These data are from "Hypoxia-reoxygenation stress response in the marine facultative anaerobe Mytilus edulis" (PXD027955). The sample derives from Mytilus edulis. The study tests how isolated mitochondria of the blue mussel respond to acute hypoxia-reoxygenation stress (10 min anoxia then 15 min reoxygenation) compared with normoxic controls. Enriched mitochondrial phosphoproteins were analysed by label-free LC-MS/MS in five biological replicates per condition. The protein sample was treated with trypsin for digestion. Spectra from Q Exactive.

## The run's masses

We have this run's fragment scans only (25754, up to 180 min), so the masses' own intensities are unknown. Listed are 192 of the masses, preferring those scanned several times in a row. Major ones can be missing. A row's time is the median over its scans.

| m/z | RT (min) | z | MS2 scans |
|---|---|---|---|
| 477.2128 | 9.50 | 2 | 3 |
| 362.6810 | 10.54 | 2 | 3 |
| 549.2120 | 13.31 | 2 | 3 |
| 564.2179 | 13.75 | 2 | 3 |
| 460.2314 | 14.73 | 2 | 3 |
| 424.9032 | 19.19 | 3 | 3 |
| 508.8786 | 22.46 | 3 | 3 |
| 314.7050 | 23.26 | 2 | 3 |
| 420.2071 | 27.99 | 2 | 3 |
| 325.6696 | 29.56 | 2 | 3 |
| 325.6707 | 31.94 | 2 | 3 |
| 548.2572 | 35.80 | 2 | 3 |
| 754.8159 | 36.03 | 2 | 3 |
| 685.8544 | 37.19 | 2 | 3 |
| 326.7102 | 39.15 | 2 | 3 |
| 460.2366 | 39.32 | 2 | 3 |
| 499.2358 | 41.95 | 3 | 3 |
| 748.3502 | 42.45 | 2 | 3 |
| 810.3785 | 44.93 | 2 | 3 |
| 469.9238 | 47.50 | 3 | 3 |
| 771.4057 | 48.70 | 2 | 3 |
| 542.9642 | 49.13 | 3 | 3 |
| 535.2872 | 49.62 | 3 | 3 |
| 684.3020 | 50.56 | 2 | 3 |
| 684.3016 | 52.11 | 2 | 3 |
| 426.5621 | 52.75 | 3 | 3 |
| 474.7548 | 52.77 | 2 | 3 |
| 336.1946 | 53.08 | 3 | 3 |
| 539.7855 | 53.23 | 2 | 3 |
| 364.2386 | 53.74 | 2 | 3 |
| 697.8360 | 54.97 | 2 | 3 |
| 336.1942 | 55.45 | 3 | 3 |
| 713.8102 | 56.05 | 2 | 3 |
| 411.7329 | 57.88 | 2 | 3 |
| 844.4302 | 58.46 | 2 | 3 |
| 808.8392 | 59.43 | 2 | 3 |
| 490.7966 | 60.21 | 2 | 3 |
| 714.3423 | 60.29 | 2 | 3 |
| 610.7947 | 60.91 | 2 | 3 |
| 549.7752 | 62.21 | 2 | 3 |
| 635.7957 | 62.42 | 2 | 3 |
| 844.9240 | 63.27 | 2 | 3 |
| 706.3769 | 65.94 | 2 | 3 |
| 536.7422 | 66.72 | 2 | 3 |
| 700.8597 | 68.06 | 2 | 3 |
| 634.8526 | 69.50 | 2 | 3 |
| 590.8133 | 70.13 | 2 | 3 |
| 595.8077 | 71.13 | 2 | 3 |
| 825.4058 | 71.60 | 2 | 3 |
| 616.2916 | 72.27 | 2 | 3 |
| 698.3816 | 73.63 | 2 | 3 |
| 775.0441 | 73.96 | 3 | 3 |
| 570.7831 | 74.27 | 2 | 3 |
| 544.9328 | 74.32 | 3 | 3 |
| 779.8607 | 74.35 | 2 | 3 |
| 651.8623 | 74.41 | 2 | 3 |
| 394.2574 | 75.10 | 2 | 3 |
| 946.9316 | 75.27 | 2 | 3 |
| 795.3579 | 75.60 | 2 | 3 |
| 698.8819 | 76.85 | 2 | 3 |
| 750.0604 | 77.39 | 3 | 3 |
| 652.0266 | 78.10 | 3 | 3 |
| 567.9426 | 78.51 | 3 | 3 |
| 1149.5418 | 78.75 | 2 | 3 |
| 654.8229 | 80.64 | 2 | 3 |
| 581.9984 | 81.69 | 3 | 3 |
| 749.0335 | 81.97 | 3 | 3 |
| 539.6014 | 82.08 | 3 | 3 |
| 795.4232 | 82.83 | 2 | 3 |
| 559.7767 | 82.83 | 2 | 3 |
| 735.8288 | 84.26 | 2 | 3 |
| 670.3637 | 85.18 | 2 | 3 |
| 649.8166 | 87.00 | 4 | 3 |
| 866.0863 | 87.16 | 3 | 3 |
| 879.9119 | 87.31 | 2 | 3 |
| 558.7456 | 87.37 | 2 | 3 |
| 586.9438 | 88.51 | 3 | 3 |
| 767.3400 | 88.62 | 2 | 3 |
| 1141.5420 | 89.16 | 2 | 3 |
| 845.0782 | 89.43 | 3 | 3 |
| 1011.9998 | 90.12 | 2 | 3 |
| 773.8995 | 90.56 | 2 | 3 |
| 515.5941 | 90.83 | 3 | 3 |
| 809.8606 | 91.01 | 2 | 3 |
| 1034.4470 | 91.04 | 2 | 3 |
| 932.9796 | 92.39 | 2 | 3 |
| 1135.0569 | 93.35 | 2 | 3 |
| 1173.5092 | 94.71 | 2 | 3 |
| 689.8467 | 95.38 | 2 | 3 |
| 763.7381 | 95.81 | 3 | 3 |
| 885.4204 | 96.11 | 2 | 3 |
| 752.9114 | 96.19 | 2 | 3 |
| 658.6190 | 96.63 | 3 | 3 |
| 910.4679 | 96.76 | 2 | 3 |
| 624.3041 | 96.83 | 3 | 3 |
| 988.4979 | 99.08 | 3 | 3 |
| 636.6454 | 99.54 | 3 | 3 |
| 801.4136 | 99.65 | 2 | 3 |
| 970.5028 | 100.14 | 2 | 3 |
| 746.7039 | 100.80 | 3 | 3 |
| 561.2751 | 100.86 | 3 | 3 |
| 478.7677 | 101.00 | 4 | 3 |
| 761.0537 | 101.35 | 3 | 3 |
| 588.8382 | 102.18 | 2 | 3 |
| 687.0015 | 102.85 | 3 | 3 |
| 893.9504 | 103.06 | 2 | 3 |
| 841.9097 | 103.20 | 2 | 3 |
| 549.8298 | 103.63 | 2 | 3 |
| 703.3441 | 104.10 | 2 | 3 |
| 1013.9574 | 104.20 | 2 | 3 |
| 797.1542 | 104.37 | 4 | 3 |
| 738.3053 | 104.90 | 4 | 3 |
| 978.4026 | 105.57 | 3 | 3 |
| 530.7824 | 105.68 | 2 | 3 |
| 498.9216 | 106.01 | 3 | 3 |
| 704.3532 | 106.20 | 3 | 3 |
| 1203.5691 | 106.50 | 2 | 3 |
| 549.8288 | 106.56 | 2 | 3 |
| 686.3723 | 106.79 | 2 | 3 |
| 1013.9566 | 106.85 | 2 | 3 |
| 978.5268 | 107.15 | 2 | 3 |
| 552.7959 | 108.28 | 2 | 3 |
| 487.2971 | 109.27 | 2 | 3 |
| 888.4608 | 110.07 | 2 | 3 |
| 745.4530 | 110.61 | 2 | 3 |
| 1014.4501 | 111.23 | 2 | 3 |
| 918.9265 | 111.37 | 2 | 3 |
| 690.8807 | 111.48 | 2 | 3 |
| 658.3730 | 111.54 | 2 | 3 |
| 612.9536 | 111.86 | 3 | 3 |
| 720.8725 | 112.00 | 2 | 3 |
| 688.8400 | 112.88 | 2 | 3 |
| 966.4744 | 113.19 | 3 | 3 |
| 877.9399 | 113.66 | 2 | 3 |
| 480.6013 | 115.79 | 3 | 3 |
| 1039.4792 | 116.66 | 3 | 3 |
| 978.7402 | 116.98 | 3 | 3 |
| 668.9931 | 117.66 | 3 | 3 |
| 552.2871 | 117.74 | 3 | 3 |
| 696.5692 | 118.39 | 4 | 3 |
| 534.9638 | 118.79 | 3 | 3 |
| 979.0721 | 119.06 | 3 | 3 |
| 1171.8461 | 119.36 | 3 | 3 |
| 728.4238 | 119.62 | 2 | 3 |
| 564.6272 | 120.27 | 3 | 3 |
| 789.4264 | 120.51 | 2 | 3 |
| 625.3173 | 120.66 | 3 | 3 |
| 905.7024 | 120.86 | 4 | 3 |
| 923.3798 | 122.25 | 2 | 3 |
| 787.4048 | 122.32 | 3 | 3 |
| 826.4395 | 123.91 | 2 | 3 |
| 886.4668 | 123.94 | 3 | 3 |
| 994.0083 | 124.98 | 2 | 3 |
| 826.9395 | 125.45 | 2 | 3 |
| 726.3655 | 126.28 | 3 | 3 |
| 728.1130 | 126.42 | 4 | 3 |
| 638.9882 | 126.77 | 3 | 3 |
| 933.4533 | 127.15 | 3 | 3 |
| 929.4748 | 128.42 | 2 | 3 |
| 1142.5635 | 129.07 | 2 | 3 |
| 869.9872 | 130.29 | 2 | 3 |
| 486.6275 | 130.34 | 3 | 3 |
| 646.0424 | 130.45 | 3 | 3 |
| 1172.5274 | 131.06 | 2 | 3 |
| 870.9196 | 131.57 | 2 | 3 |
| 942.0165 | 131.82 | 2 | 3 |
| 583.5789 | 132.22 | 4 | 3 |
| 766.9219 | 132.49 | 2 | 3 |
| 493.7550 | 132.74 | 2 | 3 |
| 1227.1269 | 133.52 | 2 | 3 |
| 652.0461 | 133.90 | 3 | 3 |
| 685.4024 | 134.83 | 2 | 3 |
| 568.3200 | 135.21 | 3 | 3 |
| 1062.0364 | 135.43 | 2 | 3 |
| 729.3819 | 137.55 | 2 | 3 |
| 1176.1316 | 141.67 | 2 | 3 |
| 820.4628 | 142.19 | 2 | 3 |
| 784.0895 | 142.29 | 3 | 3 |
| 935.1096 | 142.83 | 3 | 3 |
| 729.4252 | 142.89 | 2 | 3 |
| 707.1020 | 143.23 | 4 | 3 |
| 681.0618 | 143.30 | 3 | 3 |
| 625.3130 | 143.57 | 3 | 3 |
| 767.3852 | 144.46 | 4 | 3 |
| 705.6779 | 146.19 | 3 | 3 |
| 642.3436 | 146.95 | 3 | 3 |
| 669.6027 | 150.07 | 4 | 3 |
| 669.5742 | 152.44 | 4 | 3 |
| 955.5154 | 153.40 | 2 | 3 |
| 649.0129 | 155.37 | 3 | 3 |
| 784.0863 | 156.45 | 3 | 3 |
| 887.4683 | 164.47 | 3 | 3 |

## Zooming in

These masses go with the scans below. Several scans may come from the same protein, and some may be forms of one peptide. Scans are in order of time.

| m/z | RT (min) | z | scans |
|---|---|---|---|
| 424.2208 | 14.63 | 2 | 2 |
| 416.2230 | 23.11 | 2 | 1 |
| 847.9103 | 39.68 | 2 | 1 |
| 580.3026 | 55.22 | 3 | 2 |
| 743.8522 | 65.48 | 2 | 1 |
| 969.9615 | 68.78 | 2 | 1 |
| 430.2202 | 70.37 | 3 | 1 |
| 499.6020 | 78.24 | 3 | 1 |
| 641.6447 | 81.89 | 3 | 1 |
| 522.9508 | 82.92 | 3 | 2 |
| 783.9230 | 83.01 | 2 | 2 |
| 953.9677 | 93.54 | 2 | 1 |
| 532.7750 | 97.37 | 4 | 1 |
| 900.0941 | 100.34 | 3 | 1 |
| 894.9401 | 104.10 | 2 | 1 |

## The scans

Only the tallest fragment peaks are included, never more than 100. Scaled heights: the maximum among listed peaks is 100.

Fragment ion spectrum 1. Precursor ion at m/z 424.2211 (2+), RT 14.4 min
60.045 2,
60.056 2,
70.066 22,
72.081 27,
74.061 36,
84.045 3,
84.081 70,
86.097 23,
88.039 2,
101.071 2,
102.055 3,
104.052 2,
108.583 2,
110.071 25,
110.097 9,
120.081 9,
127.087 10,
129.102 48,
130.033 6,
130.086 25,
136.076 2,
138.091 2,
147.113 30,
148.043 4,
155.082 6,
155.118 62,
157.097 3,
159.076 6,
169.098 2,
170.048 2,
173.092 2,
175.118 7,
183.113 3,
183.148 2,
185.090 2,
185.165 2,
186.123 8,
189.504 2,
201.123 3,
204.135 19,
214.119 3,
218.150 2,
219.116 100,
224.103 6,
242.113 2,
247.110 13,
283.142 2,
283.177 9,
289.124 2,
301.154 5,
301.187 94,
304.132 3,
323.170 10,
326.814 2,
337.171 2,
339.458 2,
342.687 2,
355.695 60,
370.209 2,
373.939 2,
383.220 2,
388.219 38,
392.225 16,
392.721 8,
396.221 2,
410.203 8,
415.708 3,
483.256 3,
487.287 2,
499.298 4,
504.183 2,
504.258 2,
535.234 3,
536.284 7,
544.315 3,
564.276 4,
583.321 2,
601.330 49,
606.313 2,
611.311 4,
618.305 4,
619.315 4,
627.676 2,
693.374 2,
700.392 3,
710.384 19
Fragment assignments:
147.11 → y1 +K
204.14 → y2 +G
301.19 → y3 +P
388.22 → y4 +S
487.29 → y5 +V
601.33 → y7 +GG
700.39 → y8 +V
247.11 → b2 +M(ox)V
304.13 → b3 +G
129.10 → y1-H2O
130.09 → y1-NH3
186.12 → y2-H2O
283.18 → y3-H2O
370.21 → y4-H2O
583.32 → y7-H2O
183.11 → b2-CH4SO
396.22 → b5-CH4SO
483.26 → b6-CH4SO
219.12 → a2
415.71 → parent-NH3++
127.09 → int. PG-CO
155.08 → int. PG
157.10 → int. VG
185.09 → int. SP
214.12 → int. VGG
224.10 → int. SPG-H2O
242.11 → int. SPG
60.05 → immonium S
70.07 → immonium P
72.08 → immonium V
84.08 → immonium K-NH3
104.05 → immonium M
Sequence: M(ox)VGGVSPGK (prob. 99%)
Source protein: Succinate--CoA ligase [ADP/GDP-forming] subunit alpha, mitochondrial (MEDL_16659, A0A8S3R089)

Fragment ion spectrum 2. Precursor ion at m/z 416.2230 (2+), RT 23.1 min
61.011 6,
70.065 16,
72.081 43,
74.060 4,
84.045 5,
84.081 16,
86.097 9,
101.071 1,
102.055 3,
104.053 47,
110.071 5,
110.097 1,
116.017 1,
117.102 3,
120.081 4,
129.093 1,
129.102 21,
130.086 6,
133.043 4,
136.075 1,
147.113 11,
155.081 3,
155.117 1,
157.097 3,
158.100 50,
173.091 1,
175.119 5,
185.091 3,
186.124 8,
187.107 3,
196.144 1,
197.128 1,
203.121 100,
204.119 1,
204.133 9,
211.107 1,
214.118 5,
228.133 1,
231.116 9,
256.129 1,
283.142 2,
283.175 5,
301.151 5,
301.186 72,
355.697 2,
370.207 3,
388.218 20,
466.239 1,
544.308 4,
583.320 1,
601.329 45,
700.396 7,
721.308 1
Against scan 1, this peptide measures about 16.00 Da lighter. The peaks in common include that scan's y1, y2, y3, y4, y7 and y8. Shifted by that mass: scan 1's b2 to 231.12.
Fragment assignments:
147.11 → y1 +K
204.13 → y2 +G
301.19 → y3 +P
388.22 → y4 +S
544.31 → y6 +GV
601.33 → y7 +G
700.40 → y8 +V
231.12 → b2 +MV
129.10 → y1-H2O
130.09 → y1-NH3
186.12 → y2-H2O
187.11 → y2-NH3
283.18 → y3-H2O
370.21 → y4-H2O
583.32 → y7-H2O
203.12 → a2
155.08 → int. PG
157.10 → int. VG
185.09 → int. SP
214.12 → int. VGG
301.15 → int. GGVS
70.07 → immonium P
72.08 → immonium V
84.08 → immonium K-NH3
104.05 → immonium M
Sequence: MVGGVSPGK (prob. 99%)
Source protein: Succinate--CoA ligase [ADP/GDP-forming] subunit alpha, mitochondrial (MEDL_16659, A0A8S3R089)

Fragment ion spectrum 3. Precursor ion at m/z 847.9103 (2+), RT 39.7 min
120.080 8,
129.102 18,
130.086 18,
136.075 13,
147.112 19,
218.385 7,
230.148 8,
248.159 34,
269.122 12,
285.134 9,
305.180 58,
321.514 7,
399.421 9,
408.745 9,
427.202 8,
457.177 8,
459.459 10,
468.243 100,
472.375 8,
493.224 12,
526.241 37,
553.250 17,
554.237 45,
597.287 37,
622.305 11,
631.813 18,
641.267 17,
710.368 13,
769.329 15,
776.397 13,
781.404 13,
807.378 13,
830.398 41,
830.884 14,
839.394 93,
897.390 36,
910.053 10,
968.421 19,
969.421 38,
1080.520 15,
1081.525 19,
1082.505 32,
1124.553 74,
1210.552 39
Fragment assignments:
147.11 → y1 +K
248.16 → y2 +T
305.18 → y3 +G
468.24 → y4 +Y
597.29 → y5 +E
710.37 → y6 +I
781.40 → y7 +A
1124.55 → y10 +SQQ
493.22 → b9++
129.10 → y1-H2O
130.09 → y1-NH3
230.15 → y2-H2O
622.31 → y11-H2O++
269.12 → b3-H2O
553.25 → b5-H2O
554.24 → b5-NH3
641.27 → b6-NH3
769.33 → b7-NH3
968.42 → b9-NH3
1080.52 → b10-H2O
1210.55 → b11-NH3
839.39 → parent-NH3++
285.13 → int. FH
120.08 → immonium F
136.08 → immonium Y
1081.53 → b10-H2O M+1
Sequence: QGTFHSQQAIEYGTK (prob. 99%)
Source protein: Succinate--CoA ligase [ADP/GDP-forming] subunit alpha, mitochondrial (MEDL_16659, A0A8S3R089)

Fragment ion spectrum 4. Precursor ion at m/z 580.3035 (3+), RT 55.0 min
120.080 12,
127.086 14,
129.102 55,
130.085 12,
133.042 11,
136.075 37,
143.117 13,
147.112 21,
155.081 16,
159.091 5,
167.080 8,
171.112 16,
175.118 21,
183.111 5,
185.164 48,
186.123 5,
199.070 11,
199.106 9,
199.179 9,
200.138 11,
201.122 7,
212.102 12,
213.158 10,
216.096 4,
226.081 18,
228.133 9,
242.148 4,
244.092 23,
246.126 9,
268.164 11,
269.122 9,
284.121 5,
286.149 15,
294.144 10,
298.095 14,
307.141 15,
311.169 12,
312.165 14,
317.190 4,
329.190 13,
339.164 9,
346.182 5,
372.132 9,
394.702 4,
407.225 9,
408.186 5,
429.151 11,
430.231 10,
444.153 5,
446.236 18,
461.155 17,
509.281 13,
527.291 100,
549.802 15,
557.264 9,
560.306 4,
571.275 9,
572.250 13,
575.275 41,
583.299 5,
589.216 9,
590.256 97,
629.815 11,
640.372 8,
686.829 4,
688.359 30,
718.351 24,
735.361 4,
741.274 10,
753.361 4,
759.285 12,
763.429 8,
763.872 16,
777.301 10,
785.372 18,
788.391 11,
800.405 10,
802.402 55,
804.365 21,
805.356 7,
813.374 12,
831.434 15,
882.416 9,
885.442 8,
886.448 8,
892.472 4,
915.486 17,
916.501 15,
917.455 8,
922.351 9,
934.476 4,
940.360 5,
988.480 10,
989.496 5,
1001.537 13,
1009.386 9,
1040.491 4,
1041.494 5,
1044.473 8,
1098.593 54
Fragment assignments:
147.11 → y1 +K
307.14 → y2 +C(cam)
590.26 → y5 +PGE
718.35 → y6 +K
831.43 → y7 +I
1001.54 → y9 +GI
1098.59 → y10 +P
549.80 → y10++
629.82 → y11++ +C(cam)
686.83 → y12++ +N
735.36 → y13++ +P
763.87 → y14++ +G
213.16 → b2 +LV
129.10 → y1-H2O
130.09 → y1-NH3
572.25 → y5-H2O
185.16 → a2
268.16 → int. PGI
269.12 → int. GPN
284.12 → int. PGE
372.13 → int. PNC(cam)
429.15 → int. GPNC(cam)
444.15 → int. PGEC(cam)
133.04 → immonium C(cam)
Sequence: LVGPNC(cam)PGIIKPGEC(cam)K (prob. 99%)
Source protein: Succinate--CoA ligase [ADP/GDP-forming] subunit alpha, mitochondrial (MEDL_16659, A0A8S3R089)

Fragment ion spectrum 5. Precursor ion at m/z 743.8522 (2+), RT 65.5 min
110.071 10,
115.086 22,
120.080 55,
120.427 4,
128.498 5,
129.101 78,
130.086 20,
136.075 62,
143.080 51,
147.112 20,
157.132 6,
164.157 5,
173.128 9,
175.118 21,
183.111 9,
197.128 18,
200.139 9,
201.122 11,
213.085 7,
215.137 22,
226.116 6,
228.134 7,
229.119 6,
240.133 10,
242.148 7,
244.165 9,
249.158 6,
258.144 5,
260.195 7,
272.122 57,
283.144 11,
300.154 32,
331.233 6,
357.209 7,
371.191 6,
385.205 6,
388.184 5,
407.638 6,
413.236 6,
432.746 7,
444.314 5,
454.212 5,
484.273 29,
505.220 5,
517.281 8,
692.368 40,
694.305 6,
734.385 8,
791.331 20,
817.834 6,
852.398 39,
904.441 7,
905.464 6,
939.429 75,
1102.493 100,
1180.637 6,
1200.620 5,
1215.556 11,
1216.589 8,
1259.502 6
Fragment assignments:
175.12 → y1 +R
692.37 → y6
852.40 → y7 +C(cam)
939.43 → y8 +S
1102.49 → y9 +Y
143.08 → b2 +AA
272.12 → b3 +E
385.21 → b4 +I
115.09 → a2
357.21 → a4
197.13 → int. PV
136.08 → immonium Y
Sequence: AAEIYSC(cam)PVYASR (prob. 99%)
Source protein: DNAH (MEDL_45093, A0A8S3TLJ5)

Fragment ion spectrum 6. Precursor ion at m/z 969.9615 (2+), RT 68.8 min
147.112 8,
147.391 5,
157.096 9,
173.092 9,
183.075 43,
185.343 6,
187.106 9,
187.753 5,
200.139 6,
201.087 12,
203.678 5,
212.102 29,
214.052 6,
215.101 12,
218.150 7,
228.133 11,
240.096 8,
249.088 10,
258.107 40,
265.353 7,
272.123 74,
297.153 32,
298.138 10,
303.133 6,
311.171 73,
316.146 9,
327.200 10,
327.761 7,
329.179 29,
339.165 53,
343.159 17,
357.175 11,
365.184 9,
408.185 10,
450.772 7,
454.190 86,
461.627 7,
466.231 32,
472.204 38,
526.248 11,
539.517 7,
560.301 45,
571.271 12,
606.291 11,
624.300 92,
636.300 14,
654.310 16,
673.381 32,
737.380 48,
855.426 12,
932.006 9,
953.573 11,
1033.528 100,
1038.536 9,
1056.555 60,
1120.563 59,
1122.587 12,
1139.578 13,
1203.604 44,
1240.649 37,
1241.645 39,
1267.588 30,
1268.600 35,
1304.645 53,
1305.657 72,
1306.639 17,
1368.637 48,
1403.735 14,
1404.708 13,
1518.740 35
Fragment assignments:
147.11 → y1 +K
218.15 → y2 +A
365.18 → y3 +M(ox)
466.23 → y4 +T
624.30 → y6 +GT
737.38 → y7 +L
1033.53 → y10 +PAQ
1120.56 → y11 +S
1267.59 → y12 +M(ox)
1368.64 → y13 +T
201.09 → b2 +EA
258.11 → b3 +G
357.18 → b4 +V
472.20 → b5 +D
571.27 → b6 +V
200.14 → y2-H2O
560.30 → y6-CH4SO
606.29 → y6-H2O
673.38 → y7-CH4SO
1203.60 → y12-CH4SO
1304.65 → y13-CH4SO
1518.74 → y15-CH4SO
183.08 → b2-H2O
240.10 → b3-H2O
339.17 → b4-H2O
454.19 → b5-H2O
654.31 → b7-H2O
173.09 → a2
329.18 → a4
157.10 → int. GV
187.11 → int. VD-CO
215.10 → int. VD
228.13 → int. AGV
249.09 → int. TM(ox)
272.12 → int. GVD
297.15 → int. PAQ
298.14 → int. DVT-H2O
316.15 → int. DVT
343.16 → int. AGVD
1268.60 → y12 M+1
1305.66 → y13-CH4SO M+1
Sequence: EAGVDVTM(ox)SPAQLGTTM(ox)AK (prob. 99%)
Source protein: Succinate--CoA ligase [ADP/GDP-forming] subunit alpha, mitochondrial (MEDL_16659, A0A8S3R089)

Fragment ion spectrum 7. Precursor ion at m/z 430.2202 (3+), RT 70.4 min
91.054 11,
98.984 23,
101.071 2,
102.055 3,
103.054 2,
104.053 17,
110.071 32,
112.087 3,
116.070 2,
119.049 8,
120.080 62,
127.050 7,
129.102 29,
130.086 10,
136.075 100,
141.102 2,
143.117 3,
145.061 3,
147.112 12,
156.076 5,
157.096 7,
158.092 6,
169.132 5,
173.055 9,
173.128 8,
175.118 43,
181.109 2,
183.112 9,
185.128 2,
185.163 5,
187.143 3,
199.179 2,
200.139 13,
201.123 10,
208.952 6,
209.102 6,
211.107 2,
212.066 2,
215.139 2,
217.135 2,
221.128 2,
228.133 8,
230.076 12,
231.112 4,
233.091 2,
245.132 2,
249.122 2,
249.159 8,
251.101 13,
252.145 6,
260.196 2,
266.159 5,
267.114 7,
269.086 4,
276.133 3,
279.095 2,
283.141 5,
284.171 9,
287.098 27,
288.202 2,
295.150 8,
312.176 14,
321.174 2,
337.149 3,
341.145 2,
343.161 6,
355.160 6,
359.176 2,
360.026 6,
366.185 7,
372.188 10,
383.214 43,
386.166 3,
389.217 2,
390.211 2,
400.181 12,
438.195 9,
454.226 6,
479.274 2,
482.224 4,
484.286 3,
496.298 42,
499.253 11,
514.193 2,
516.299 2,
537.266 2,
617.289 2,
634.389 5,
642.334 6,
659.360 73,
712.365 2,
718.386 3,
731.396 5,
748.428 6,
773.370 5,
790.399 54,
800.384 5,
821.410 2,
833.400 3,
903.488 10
Fragment assignments:
175.12 → y1 +R
312.18 → y2 +H
383.21 → y3 +A
496.30 → y4 +L
659.36 → y5 +Y
790.40 → y6 +M
903.49 → y7 +L
157.10 → b2 +VG
386.17 → b4 +DN
499.25 → b5 +L
158.09 → y1-NH3
295.15 → y2-NH3
366.19 → y3-NH3
479.27 → y4-NH3
642.33 → y5-NH3
773.37 → y6-NH3
482.22 → b5-NH3
129.10 → a2
145.06 → int. GD-CO
173.06 → int. GD
181.11 → int. AH-CO
185.13 → int. LA
200.14 → int. NL-CO
209.10 → int. AH
217.14 → int. LM-CO
228.13 → int. NL
230.08 → int. DN
245.13 → int. LM
287.10 → int. GDN
343.16 → int. DNL
359.18 → int. NLM
400.18 → int. GDNL
104.05 → immonium M
110.07 → immonium H
112.09 → immonium R-NH3
136.08 → immonium Y
Sequence: VGDNLMYLAHR (prob. 99%)
Source protein: FDX2 (MEDL_1070, A0A8S3PNU8)

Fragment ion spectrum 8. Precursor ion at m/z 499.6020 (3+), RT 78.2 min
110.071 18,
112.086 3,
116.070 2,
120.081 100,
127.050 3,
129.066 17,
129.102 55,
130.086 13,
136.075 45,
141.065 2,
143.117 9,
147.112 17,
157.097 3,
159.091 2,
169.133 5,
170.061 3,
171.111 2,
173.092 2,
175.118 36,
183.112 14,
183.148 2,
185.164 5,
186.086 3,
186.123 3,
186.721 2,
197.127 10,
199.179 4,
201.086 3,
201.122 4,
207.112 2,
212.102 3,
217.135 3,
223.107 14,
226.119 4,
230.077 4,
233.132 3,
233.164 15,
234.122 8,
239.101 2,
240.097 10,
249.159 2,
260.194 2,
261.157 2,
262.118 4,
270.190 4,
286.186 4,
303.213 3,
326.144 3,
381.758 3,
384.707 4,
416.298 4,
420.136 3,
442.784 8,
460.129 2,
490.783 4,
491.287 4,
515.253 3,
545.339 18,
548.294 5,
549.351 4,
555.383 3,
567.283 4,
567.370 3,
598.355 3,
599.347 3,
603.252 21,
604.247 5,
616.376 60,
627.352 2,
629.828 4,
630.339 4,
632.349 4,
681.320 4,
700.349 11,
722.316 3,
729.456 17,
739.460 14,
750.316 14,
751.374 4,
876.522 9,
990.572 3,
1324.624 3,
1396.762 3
Fragment assignments:
175.12 → y1 +R
303.21 → y2 +K
416.30 → y3 +I
545.34 → y4 +E
616.38 → y5 +A
729.46 → y6 +L
876.52 → y7 +F
990.57 → y8 +N
286.19 → y2-NH3
599.35 → y5-NH3
240.10 → b2-NH3
326.14 → b3-H2O
603.25 → b5-H2O
750.32 → b6-H2O
173.09 → int. AE-CO
201.09 → int. AE
233.16 → int. FL-CO
234.12 → int. NF-CO
261.16 → int. FL
262.12 → int. NF
112.09 → immonium R-NH3
120.08 → immonium F
136.08 → immonium Y
Sequence: QQSYNFLAEIKR (prob. 99%)
Source protein: Vesicle-associated membrane protein 7 (MEDL_2442, A0A8S3PT60)

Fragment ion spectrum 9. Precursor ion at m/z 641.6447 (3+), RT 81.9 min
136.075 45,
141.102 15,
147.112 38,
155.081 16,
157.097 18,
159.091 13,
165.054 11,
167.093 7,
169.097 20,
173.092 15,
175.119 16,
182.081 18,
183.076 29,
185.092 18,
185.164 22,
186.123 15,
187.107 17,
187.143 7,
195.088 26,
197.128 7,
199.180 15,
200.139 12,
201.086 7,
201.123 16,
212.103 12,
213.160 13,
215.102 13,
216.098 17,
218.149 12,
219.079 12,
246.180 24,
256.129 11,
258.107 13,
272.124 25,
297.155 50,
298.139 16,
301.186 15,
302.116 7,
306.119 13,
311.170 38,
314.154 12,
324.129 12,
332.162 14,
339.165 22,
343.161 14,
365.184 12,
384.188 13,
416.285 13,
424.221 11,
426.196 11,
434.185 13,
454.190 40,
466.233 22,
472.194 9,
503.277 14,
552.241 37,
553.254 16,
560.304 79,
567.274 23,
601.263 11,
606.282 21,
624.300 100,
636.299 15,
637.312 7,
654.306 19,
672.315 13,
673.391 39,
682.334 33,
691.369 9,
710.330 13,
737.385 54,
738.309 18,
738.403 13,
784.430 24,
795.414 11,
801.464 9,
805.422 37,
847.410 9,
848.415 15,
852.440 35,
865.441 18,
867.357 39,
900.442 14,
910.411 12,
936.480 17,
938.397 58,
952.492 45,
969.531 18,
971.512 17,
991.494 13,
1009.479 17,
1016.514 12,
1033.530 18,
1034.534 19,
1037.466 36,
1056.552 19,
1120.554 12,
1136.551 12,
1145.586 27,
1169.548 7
Compared with scan 6, the neutral mass is about 16.00 Da lighter. Recurring here: that scan's y1, y2, y3, y4, y6, y7, y10 and y11.
Fragment assignments:
147.11 → y1 +K
218.15 → y2 +A
365.18 → y3 +M(ox)
466.23 → y4 +T
567.27 → y5 +T
624.30 → y6 +G
737.39 → y7 +L
865.44 → y8 +Q
936.48 → y9 +A
1033.53 → y10 +P
1120.55 → y11 +S
201.09 → b2 +EA
258.11 → b3 +G
672.32 → b7
200.14 → y2-H2O
201.12 → y2-NH3
301.19 → y3-CH4SO
503.28 → y5-CH4SO
560.30 → y6-CH4SO
848.42 → y8-NH3
424.22 → y8-H2O++
969.53 → y10-CH4SO
183.08 → b2-H2O
339.17 → b4-H2O
454.19 → b5-H2O
553.25 → b6-H2O
654.31 → b7-H2O
173.09 → a2
256.13 → int. SPA
272.12 → int. GVD
297.16 → int. PAQ
314.15 → int. VTM-H2O
332.16 → int. VTM
343.16 → int. AGVD
384.19 → int. SPAQ
1034.53 → y10 M+1
Sequence: EAGVDVTMSPAQLGTTM(ox)AK (prob. 99%)
Source protein: Succinate--CoA ligase [ADP/GDP-forming] subunit alpha, mitochondrial (MEDL_16659, A0A8S3R089)

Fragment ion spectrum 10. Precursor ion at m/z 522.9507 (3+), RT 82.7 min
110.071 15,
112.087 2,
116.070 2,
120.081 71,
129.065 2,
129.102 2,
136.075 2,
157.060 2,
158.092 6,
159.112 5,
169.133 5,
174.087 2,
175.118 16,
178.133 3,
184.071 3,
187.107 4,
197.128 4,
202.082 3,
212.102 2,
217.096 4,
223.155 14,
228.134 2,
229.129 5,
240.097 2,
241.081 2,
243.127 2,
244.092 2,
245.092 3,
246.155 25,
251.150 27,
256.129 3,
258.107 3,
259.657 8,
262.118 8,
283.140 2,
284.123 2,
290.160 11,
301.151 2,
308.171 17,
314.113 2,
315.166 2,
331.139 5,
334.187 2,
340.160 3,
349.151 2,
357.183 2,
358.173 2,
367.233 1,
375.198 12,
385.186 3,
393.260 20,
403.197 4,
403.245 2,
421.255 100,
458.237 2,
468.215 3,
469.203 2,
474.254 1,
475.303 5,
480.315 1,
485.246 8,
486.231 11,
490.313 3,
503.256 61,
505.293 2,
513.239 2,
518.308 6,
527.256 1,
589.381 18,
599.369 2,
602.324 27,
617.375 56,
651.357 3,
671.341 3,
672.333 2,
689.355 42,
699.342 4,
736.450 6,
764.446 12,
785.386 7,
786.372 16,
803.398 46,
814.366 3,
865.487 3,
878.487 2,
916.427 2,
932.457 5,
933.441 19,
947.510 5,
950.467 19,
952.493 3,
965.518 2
Fragment assignments:
175.12 → y1 +R
246.16 → y2 +A
375.20 → y3 +E
503.26 → y4 +Q
602.32 → y5 +V
689.36 → y6 +S
803.40 → y7 +N
950.47 → y8 +F
251.15 → b2 +HL
308.17 → b3 +G
421.26 → b4 +L
518.31 → b5 +P
259.66 → b5++
617.38 → b6 +V
764.45 → b7 +F
878.49 → b8 +N
965.52 → b9 +S
158.09 → y1-NH3
229.13 → y2-NH3
357.18 → y3-H2O
358.17 → y3-NH3
485.25 → y4-H2O
486.23 → y4-NH3
243.13 → y4-H2O++
671.34 → y6-H2O
672.33 → y6-NH3
785.39 → y7-H2O
786.37 → y7-NH3
932.46 → y8-H2O
933.44 → y8-NH3
290.16 → b3-H2O
403.25 → b4-H2O
599.37 → b6-H2O
947.51 → b9-H2O
474.25 → b9-H2O++
223.16 → a2
393.26 → a4
490.31 → a5
589.38 → a6
736.45 → a7
159.11 → int. SV-CO
169.13 → int. PV-CO
174.09 → int. NS-CO
184.07 → int. NS-H2O
187.11 → int. SV
197.13 → int. PV
202.08 → int. NS
228.13 → int. VQ
240.10 → int. QE-H2O
258.11 → int. QE
262.12 → int. FN
283.14 → int. NSV-H2O
301.15 → int. NSV
315.17 → int. SVQ
331.14 → int. FNS-H2O
349.15 → int. FNS
367.23 → int. GLPV
458.24 → int. PVFN
110.07 → immonium H
112.09 → immonium R-NH3
120.08 → immonium F
Sequence: HLGLPVFNSVQEAR (prob. 99%)
Source protein: Succinate--CoA ligase [ADP/GDP-forming] subunit alpha, mitochondrial (MEDL_16659, A0A8S3R089)

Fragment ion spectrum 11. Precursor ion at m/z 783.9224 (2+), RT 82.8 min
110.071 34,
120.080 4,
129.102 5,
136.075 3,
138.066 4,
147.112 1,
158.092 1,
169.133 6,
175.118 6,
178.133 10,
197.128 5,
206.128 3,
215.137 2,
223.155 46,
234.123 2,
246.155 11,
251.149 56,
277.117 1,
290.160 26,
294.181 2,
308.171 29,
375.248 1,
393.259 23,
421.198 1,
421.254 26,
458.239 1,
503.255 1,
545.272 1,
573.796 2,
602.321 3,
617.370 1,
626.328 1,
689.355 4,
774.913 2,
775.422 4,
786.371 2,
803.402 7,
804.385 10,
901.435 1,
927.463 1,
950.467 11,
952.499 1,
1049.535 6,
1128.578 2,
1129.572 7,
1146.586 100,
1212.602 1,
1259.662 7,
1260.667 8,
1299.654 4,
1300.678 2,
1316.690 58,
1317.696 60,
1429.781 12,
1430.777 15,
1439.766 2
The same neutral mass as scan 10, at another charge and at about the same time. Shared peaks include that scan's b6, y1, y2, y4, y5, y6, y7 and y8.
Fragment assignments:
175.12 → y1 +R
246.16 → y2 +A
503.26 → y4 +QE
602.32 → y5 +V
689.36 → y6 +S
803.40 → y7 +N
950.47 → y8 +F
1049.54 → y9 +V
1146.59 → y10 +P
573.80 → y10++
1259.66 → y11 +L
1316.69 → y12 +G
1429.78 → y13 +L
251.15 → b2 +HL
308.17 → b3 +G
421.25 → b4 +L
617.37 → b6 +PV
158.09 → y1-NH3
786.37 → y7-NH3
1128.58 → y10-H2O
1299.65 → y12-NH3
290.16 → b3-H2O
223.16 → a2
393.26 → a4
774.91 → parent-H2O++
169.13 → int. PV-CO
197.13 → int. PV
458.24 → int. PVFN
545.27 → int. PVFNS
110.07 → immonium H
120.08 → immonium F
775.42 → parent-H2O++ M+1
1260.67 → y11 M+1
1317.70 → y12 M+1
1430.78 → y13 M+1
Sequence: HLGLPVFNSVQEAR (prob. 99%)
Source protein: Succinate--CoA ligase [ADP/GDP-forming] subunit alpha, mitochondrial (MEDL_16659, A0A8S3R089)

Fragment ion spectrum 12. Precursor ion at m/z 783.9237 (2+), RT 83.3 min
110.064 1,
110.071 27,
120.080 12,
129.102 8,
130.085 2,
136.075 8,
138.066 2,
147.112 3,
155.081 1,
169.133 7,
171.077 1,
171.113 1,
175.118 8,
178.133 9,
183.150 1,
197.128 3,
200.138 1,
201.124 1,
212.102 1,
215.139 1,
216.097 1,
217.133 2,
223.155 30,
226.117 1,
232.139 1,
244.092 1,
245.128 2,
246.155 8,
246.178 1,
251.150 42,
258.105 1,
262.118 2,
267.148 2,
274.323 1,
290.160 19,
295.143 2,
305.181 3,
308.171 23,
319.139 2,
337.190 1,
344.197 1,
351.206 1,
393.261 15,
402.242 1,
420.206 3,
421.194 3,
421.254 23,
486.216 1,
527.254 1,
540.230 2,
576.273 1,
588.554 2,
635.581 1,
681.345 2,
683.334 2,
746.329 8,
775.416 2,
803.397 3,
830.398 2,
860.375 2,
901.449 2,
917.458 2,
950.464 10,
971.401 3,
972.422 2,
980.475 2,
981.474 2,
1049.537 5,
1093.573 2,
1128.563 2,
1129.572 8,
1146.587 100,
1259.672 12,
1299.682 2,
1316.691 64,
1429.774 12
Same neutral mass as scan 10, at another charge. The peaks in common include scan 10's b2, b3, b4, y1, y2, y7 and y8.
Fragment assignments:
175.12 → y1 +R
246.16 → y2 +A
803.40 → y7
950.46 → y8 +F
1049.54 → y9 +V
1146.59 → y10 +P
1259.67 → y11 +L
1316.69 → y12 +G
1429.77 → y13 +L
251.15 → b2 +HL
308.17 → b3 +G
421.25 → b4 +L
290.16 → b3-H2O
223.16 → a2
393.26 → a4
169.13 → int. PV-CO
171.11 → int. LG
197.13 → int. PV
258.11 → int. QE
262.12 → int. FN
344.20 → int. PVF
110.07 → immonium H
120.08 → immonium F
Sequence: HLGLPVFNSVQEAR (prob. 99%)
Source protein: Succinate--CoA ligase [ADP/GDP-forming] subunit alpha, mitochondrial (MEDL_16659, A0A8S3R089)

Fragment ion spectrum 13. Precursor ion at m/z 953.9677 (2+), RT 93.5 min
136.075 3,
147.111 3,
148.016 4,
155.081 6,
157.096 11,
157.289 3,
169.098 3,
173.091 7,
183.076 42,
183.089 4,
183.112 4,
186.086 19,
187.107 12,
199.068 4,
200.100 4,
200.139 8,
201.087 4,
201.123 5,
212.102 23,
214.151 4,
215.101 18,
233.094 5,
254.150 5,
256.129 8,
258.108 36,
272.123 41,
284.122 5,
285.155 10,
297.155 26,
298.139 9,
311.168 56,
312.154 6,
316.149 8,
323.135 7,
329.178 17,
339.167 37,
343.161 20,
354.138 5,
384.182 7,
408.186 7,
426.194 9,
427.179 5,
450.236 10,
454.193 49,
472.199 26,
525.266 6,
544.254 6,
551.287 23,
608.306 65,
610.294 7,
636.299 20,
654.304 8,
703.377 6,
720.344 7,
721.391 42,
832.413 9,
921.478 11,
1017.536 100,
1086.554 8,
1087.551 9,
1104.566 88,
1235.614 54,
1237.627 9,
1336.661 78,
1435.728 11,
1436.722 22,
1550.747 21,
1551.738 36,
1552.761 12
Compared with scan 9, the neutral mass is about 15.99 Da lighter. Recurring here: scan 9's b2, b3 and y1. Moved by the same mass: that scan's y4 to 450.24, y5 to 551.29, y6 to 608.31, y7 to 721.39, y10 to 1017.54.
Fragment assignments:
147.11 → y1 +K
450.24 → y4 +TMA
551.29 → y5 +T
608.31 → y6 +G
721.39 → y7 +L
1017.54 → y10 +PAQ
1104.57 → y11 +S
1235.61 → y12 +M
1336.66 → y13 +T
1435.73 → y14 +V
1550.75 → y15 +D
201.09 → b2 +EA
258.11 → b3 +G
472.20 → b5 +VD
200.14 → y2-H2O
201.12 → y2-NH3
703.38 → y7-H2O
832.41 → y8-NH3
1086.55 → y11-H2O
1087.55 → y11-NH3
183.08 → b2-H2O
339.17 → b4-H2O
454.19 → b5-H2O
654.30 → b7-H2O
173.09 → a2
157.10 → int. GV
169.10 → int. PA
187.11 → int. VD-CO
200.10 → int. AQ
215.10 → int. VD
233.09 → int. TM
256.13 → int. SPA
272.12 → int. GVD
297.16 → int. PAQ
298.14 → int. DVT-H2O
316.15 → int. DVT
343.16 → int. AGVD
1551.74 → y15 M+1
Sequence: EAGVDVTMSPAQLGTTMAK (prob. 99%)
Source protein: Succinate--CoA ligase [ADP/GDP-forming] subunit alpha, mitochondrial (MEDL_16659, A0A8S3R089)

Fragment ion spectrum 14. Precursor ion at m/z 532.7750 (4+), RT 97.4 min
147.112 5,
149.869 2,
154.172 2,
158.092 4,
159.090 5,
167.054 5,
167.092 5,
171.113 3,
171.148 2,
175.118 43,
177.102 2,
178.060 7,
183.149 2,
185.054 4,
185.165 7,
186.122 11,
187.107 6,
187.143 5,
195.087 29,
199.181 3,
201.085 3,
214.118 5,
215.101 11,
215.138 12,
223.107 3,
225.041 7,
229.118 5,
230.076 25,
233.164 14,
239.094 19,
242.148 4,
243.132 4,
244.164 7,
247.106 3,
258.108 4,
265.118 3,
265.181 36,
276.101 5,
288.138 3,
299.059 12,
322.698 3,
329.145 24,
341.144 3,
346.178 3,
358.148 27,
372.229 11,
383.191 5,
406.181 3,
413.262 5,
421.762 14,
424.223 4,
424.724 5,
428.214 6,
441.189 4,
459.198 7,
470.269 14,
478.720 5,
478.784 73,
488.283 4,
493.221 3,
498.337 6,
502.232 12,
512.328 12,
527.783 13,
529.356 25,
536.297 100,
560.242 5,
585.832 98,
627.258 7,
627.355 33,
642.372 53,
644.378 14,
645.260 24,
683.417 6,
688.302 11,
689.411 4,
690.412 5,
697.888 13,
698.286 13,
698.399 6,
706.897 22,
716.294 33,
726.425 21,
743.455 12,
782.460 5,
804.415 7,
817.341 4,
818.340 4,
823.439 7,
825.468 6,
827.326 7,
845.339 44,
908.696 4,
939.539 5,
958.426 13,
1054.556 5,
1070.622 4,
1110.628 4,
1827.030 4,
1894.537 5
Fragment assignments:
175.12 → y1 +R
529.36 → y4 +VVR
265.18 → y4++
644.38 → y5 +D
322.70 → y5++
743.46 → y6 +V
372.23 → y6++
421.76 → y7++ +V
478.78 → y8++ +N
536.30 → y9++ +D
585.83 → y10++ +V
642.37 → y11++ +L
706.90 → y12++ +E
195.09 → b2 +GH
358.15 → b3 +Y
459.20 → b4 +T
645.26 → b6 +EG
716.29 → b7 +A
845.34 → b8 +E
958.43 → b9 +L
158.09 → y1-NH3
413.26 → y3-NH3
512.33 → y4-NH3
627.36 → y5-NH3
726.43 → y6-NH3
939.54 → y8-NH3
470.27 → y8-NH3++
1054.56 → y9-NH3
527.78 → y9-NH3++
697.89 → y12-H2O++
441.19 → b4-H2O
627.26 → b6-H2O
698.29 → b7-H2O
827.33 → b8-H2O
167.09 → a2
688.30 → a7
817.34 → a8
186.12 → int. NV-CO
187.11 → int. VD-CO
201.09 → int. AE
214.12 → int. NV
215.10 → int. VD
215.14 → int. EL-CO
230.08 → int. DN
243.13 → int. EL
247.11 → int. YT-H2O
258.11 → int. EGA
265.12 → int. YT
329.15 → int. VDN
428.21 → int. VDNV
Sequence: GHYTEGAELVDNVVDVVRR (prob. 75%)

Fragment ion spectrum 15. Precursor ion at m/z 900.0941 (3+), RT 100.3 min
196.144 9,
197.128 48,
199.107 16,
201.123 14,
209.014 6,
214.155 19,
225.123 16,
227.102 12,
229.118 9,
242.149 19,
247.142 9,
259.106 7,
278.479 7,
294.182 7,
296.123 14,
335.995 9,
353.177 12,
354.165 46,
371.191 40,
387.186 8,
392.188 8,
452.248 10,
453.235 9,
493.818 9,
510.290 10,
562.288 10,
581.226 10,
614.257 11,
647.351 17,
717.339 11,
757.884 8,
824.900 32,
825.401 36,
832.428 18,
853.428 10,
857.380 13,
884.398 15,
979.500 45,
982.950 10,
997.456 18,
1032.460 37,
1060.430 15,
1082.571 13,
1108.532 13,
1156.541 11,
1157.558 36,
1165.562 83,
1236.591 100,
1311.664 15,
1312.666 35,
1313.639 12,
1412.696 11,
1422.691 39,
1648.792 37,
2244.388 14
Fragment assignments:
510.29 → y4
647.35 → y5 +H
832.43 → y7 +GQ
979.50 → y8 +F
1108.53 → y9 +E
1165.56 → y10 +G
1236.59 → y11 +A
1422.69 → y13 +SV
1648.79 → y15 +PE
824.90 → y15++
982.95 → y19++
242.15 → b2 +QL
371.19 → b3 +E
225.12 → b2-NH3
353.18 → b3-H2O
354.17 → b3-NH3
452.25 → b4-H2O
453.24 → b4-NH3
717.34 → b6-NH3
1032.46 → b10-H2O
214.16 → a2
199.11 → int. PE-CO
201.12 → int. SL
227.10 → int. PE
229.12 → int. EV
387.19 → int. ESVA
825.40 → y15++ M+1
Sequence: QLEVYTSGGDPESVAGEFGQHSLYK (prob. 99%)
Source protein: Eukaryotic translation initiation factor 3 subunit L (MEDL_34572, A0A8S3SM99)

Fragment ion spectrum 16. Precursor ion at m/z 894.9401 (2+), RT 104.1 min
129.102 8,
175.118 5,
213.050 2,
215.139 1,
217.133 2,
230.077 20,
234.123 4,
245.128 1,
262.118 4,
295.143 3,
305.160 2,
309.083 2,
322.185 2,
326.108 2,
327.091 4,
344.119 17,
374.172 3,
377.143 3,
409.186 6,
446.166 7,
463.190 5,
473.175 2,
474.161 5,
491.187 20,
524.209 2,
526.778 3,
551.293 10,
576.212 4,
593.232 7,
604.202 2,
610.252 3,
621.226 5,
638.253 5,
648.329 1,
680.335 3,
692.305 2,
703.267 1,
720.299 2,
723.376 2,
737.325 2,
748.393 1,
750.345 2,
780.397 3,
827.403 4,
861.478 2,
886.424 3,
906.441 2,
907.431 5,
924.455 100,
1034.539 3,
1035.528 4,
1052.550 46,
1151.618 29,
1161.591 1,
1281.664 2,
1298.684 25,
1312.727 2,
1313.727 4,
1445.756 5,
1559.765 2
Fragment assignments: no ion series assigned
Sequence: none found

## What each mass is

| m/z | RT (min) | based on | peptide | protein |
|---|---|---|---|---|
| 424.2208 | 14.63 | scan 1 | M(ox)VGGVSPGK | Succinate--CoA ligase [ADP/GDP-forming] subunit alpha, mitochondrial (A0A8S3R089) |
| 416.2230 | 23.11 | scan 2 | MVGGVSPGK | Succinate--CoA ligase [ADP/GDP-forming] subunit alpha, mitochondrial (A0A8S3R089) |
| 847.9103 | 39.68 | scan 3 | QGTFHSQQAIEYGTK | Succinate--CoA ligase [ADP/GDP-forming] subunit alpha, mitochondrial (A0A8S3R089) |
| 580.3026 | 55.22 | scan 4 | LVGPNC(cam)PGIIKPGEC(cam)K | Succinate--CoA ligase [ADP/GDP-forming] subunit alpha, mitochondrial (A0A8S3R089) |
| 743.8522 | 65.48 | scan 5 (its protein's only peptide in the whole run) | AAEIYSC(cam)PVYASR | DNAH (A0A8S3TLJ5) (rests on one peptide) |
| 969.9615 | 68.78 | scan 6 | EAGVDVTM(ox)SPAQLGTTM(ox)AK | Succinate--CoA ligase [ADP/GDP-forming] subunit alpha, mitochondrial (A0A8S3R089) |
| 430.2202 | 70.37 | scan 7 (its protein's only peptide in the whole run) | VGDNLMYLAHR | FDX2 (A0A8S3PNU8) (rests on one peptide) |
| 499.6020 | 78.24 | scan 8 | QQSYNFLAEIKR | Vesicle-associated membrane protein 7 (A0A8S3PT60) |
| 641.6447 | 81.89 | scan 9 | EAGVDVTMSPAQLGTTM(ox)AK | Succinate--CoA ligase [ADP/GDP-forming] subunit alpha, mitochondrial (A0A8S3R089) |
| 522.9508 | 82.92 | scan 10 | HLGLPVFNSVQEAR | Succinate--CoA ligase [ADP/GDP-forming] subunit alpha, mitochondrial (A0A8S3R089) |
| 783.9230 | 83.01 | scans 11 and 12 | HLGLPVFNSVQEAR | Succinate--CoA ligase [ADP/GDP-forming] subunit alpha, mitochondrial (A0A8S3R089) |
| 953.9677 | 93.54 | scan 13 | EAGVDVTMSPAQLGTTMAK | Succinate--CoA ligase [ADP/GDP-forming] subunit alpha, mitochondrial (A0A8S3R089) |
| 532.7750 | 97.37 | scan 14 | GHYTEGAELVDNVVDVVRR (uncertain) | - |
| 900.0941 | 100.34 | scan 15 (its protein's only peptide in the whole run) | QLEVYTSGGDPESVAGEFGQHSLYK | Eukaryotic translation initiation factor 3 subunit L (A0A8S3SM99) (rests on one peptide) |
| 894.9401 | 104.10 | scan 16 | unassigned | - |

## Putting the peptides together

- Scans 1, 2, 3, 4, 6, 9, 10, 11, 12 and 13: 5 peptides of Succinate--CoA ligase [ADP/GDP-forming] subunit alpha, mitochondrial (MEDL_16659, A0A8S3R089). These scans cover residues 47-70, 75-88, 147-162 and 300-318 of its 325 residues.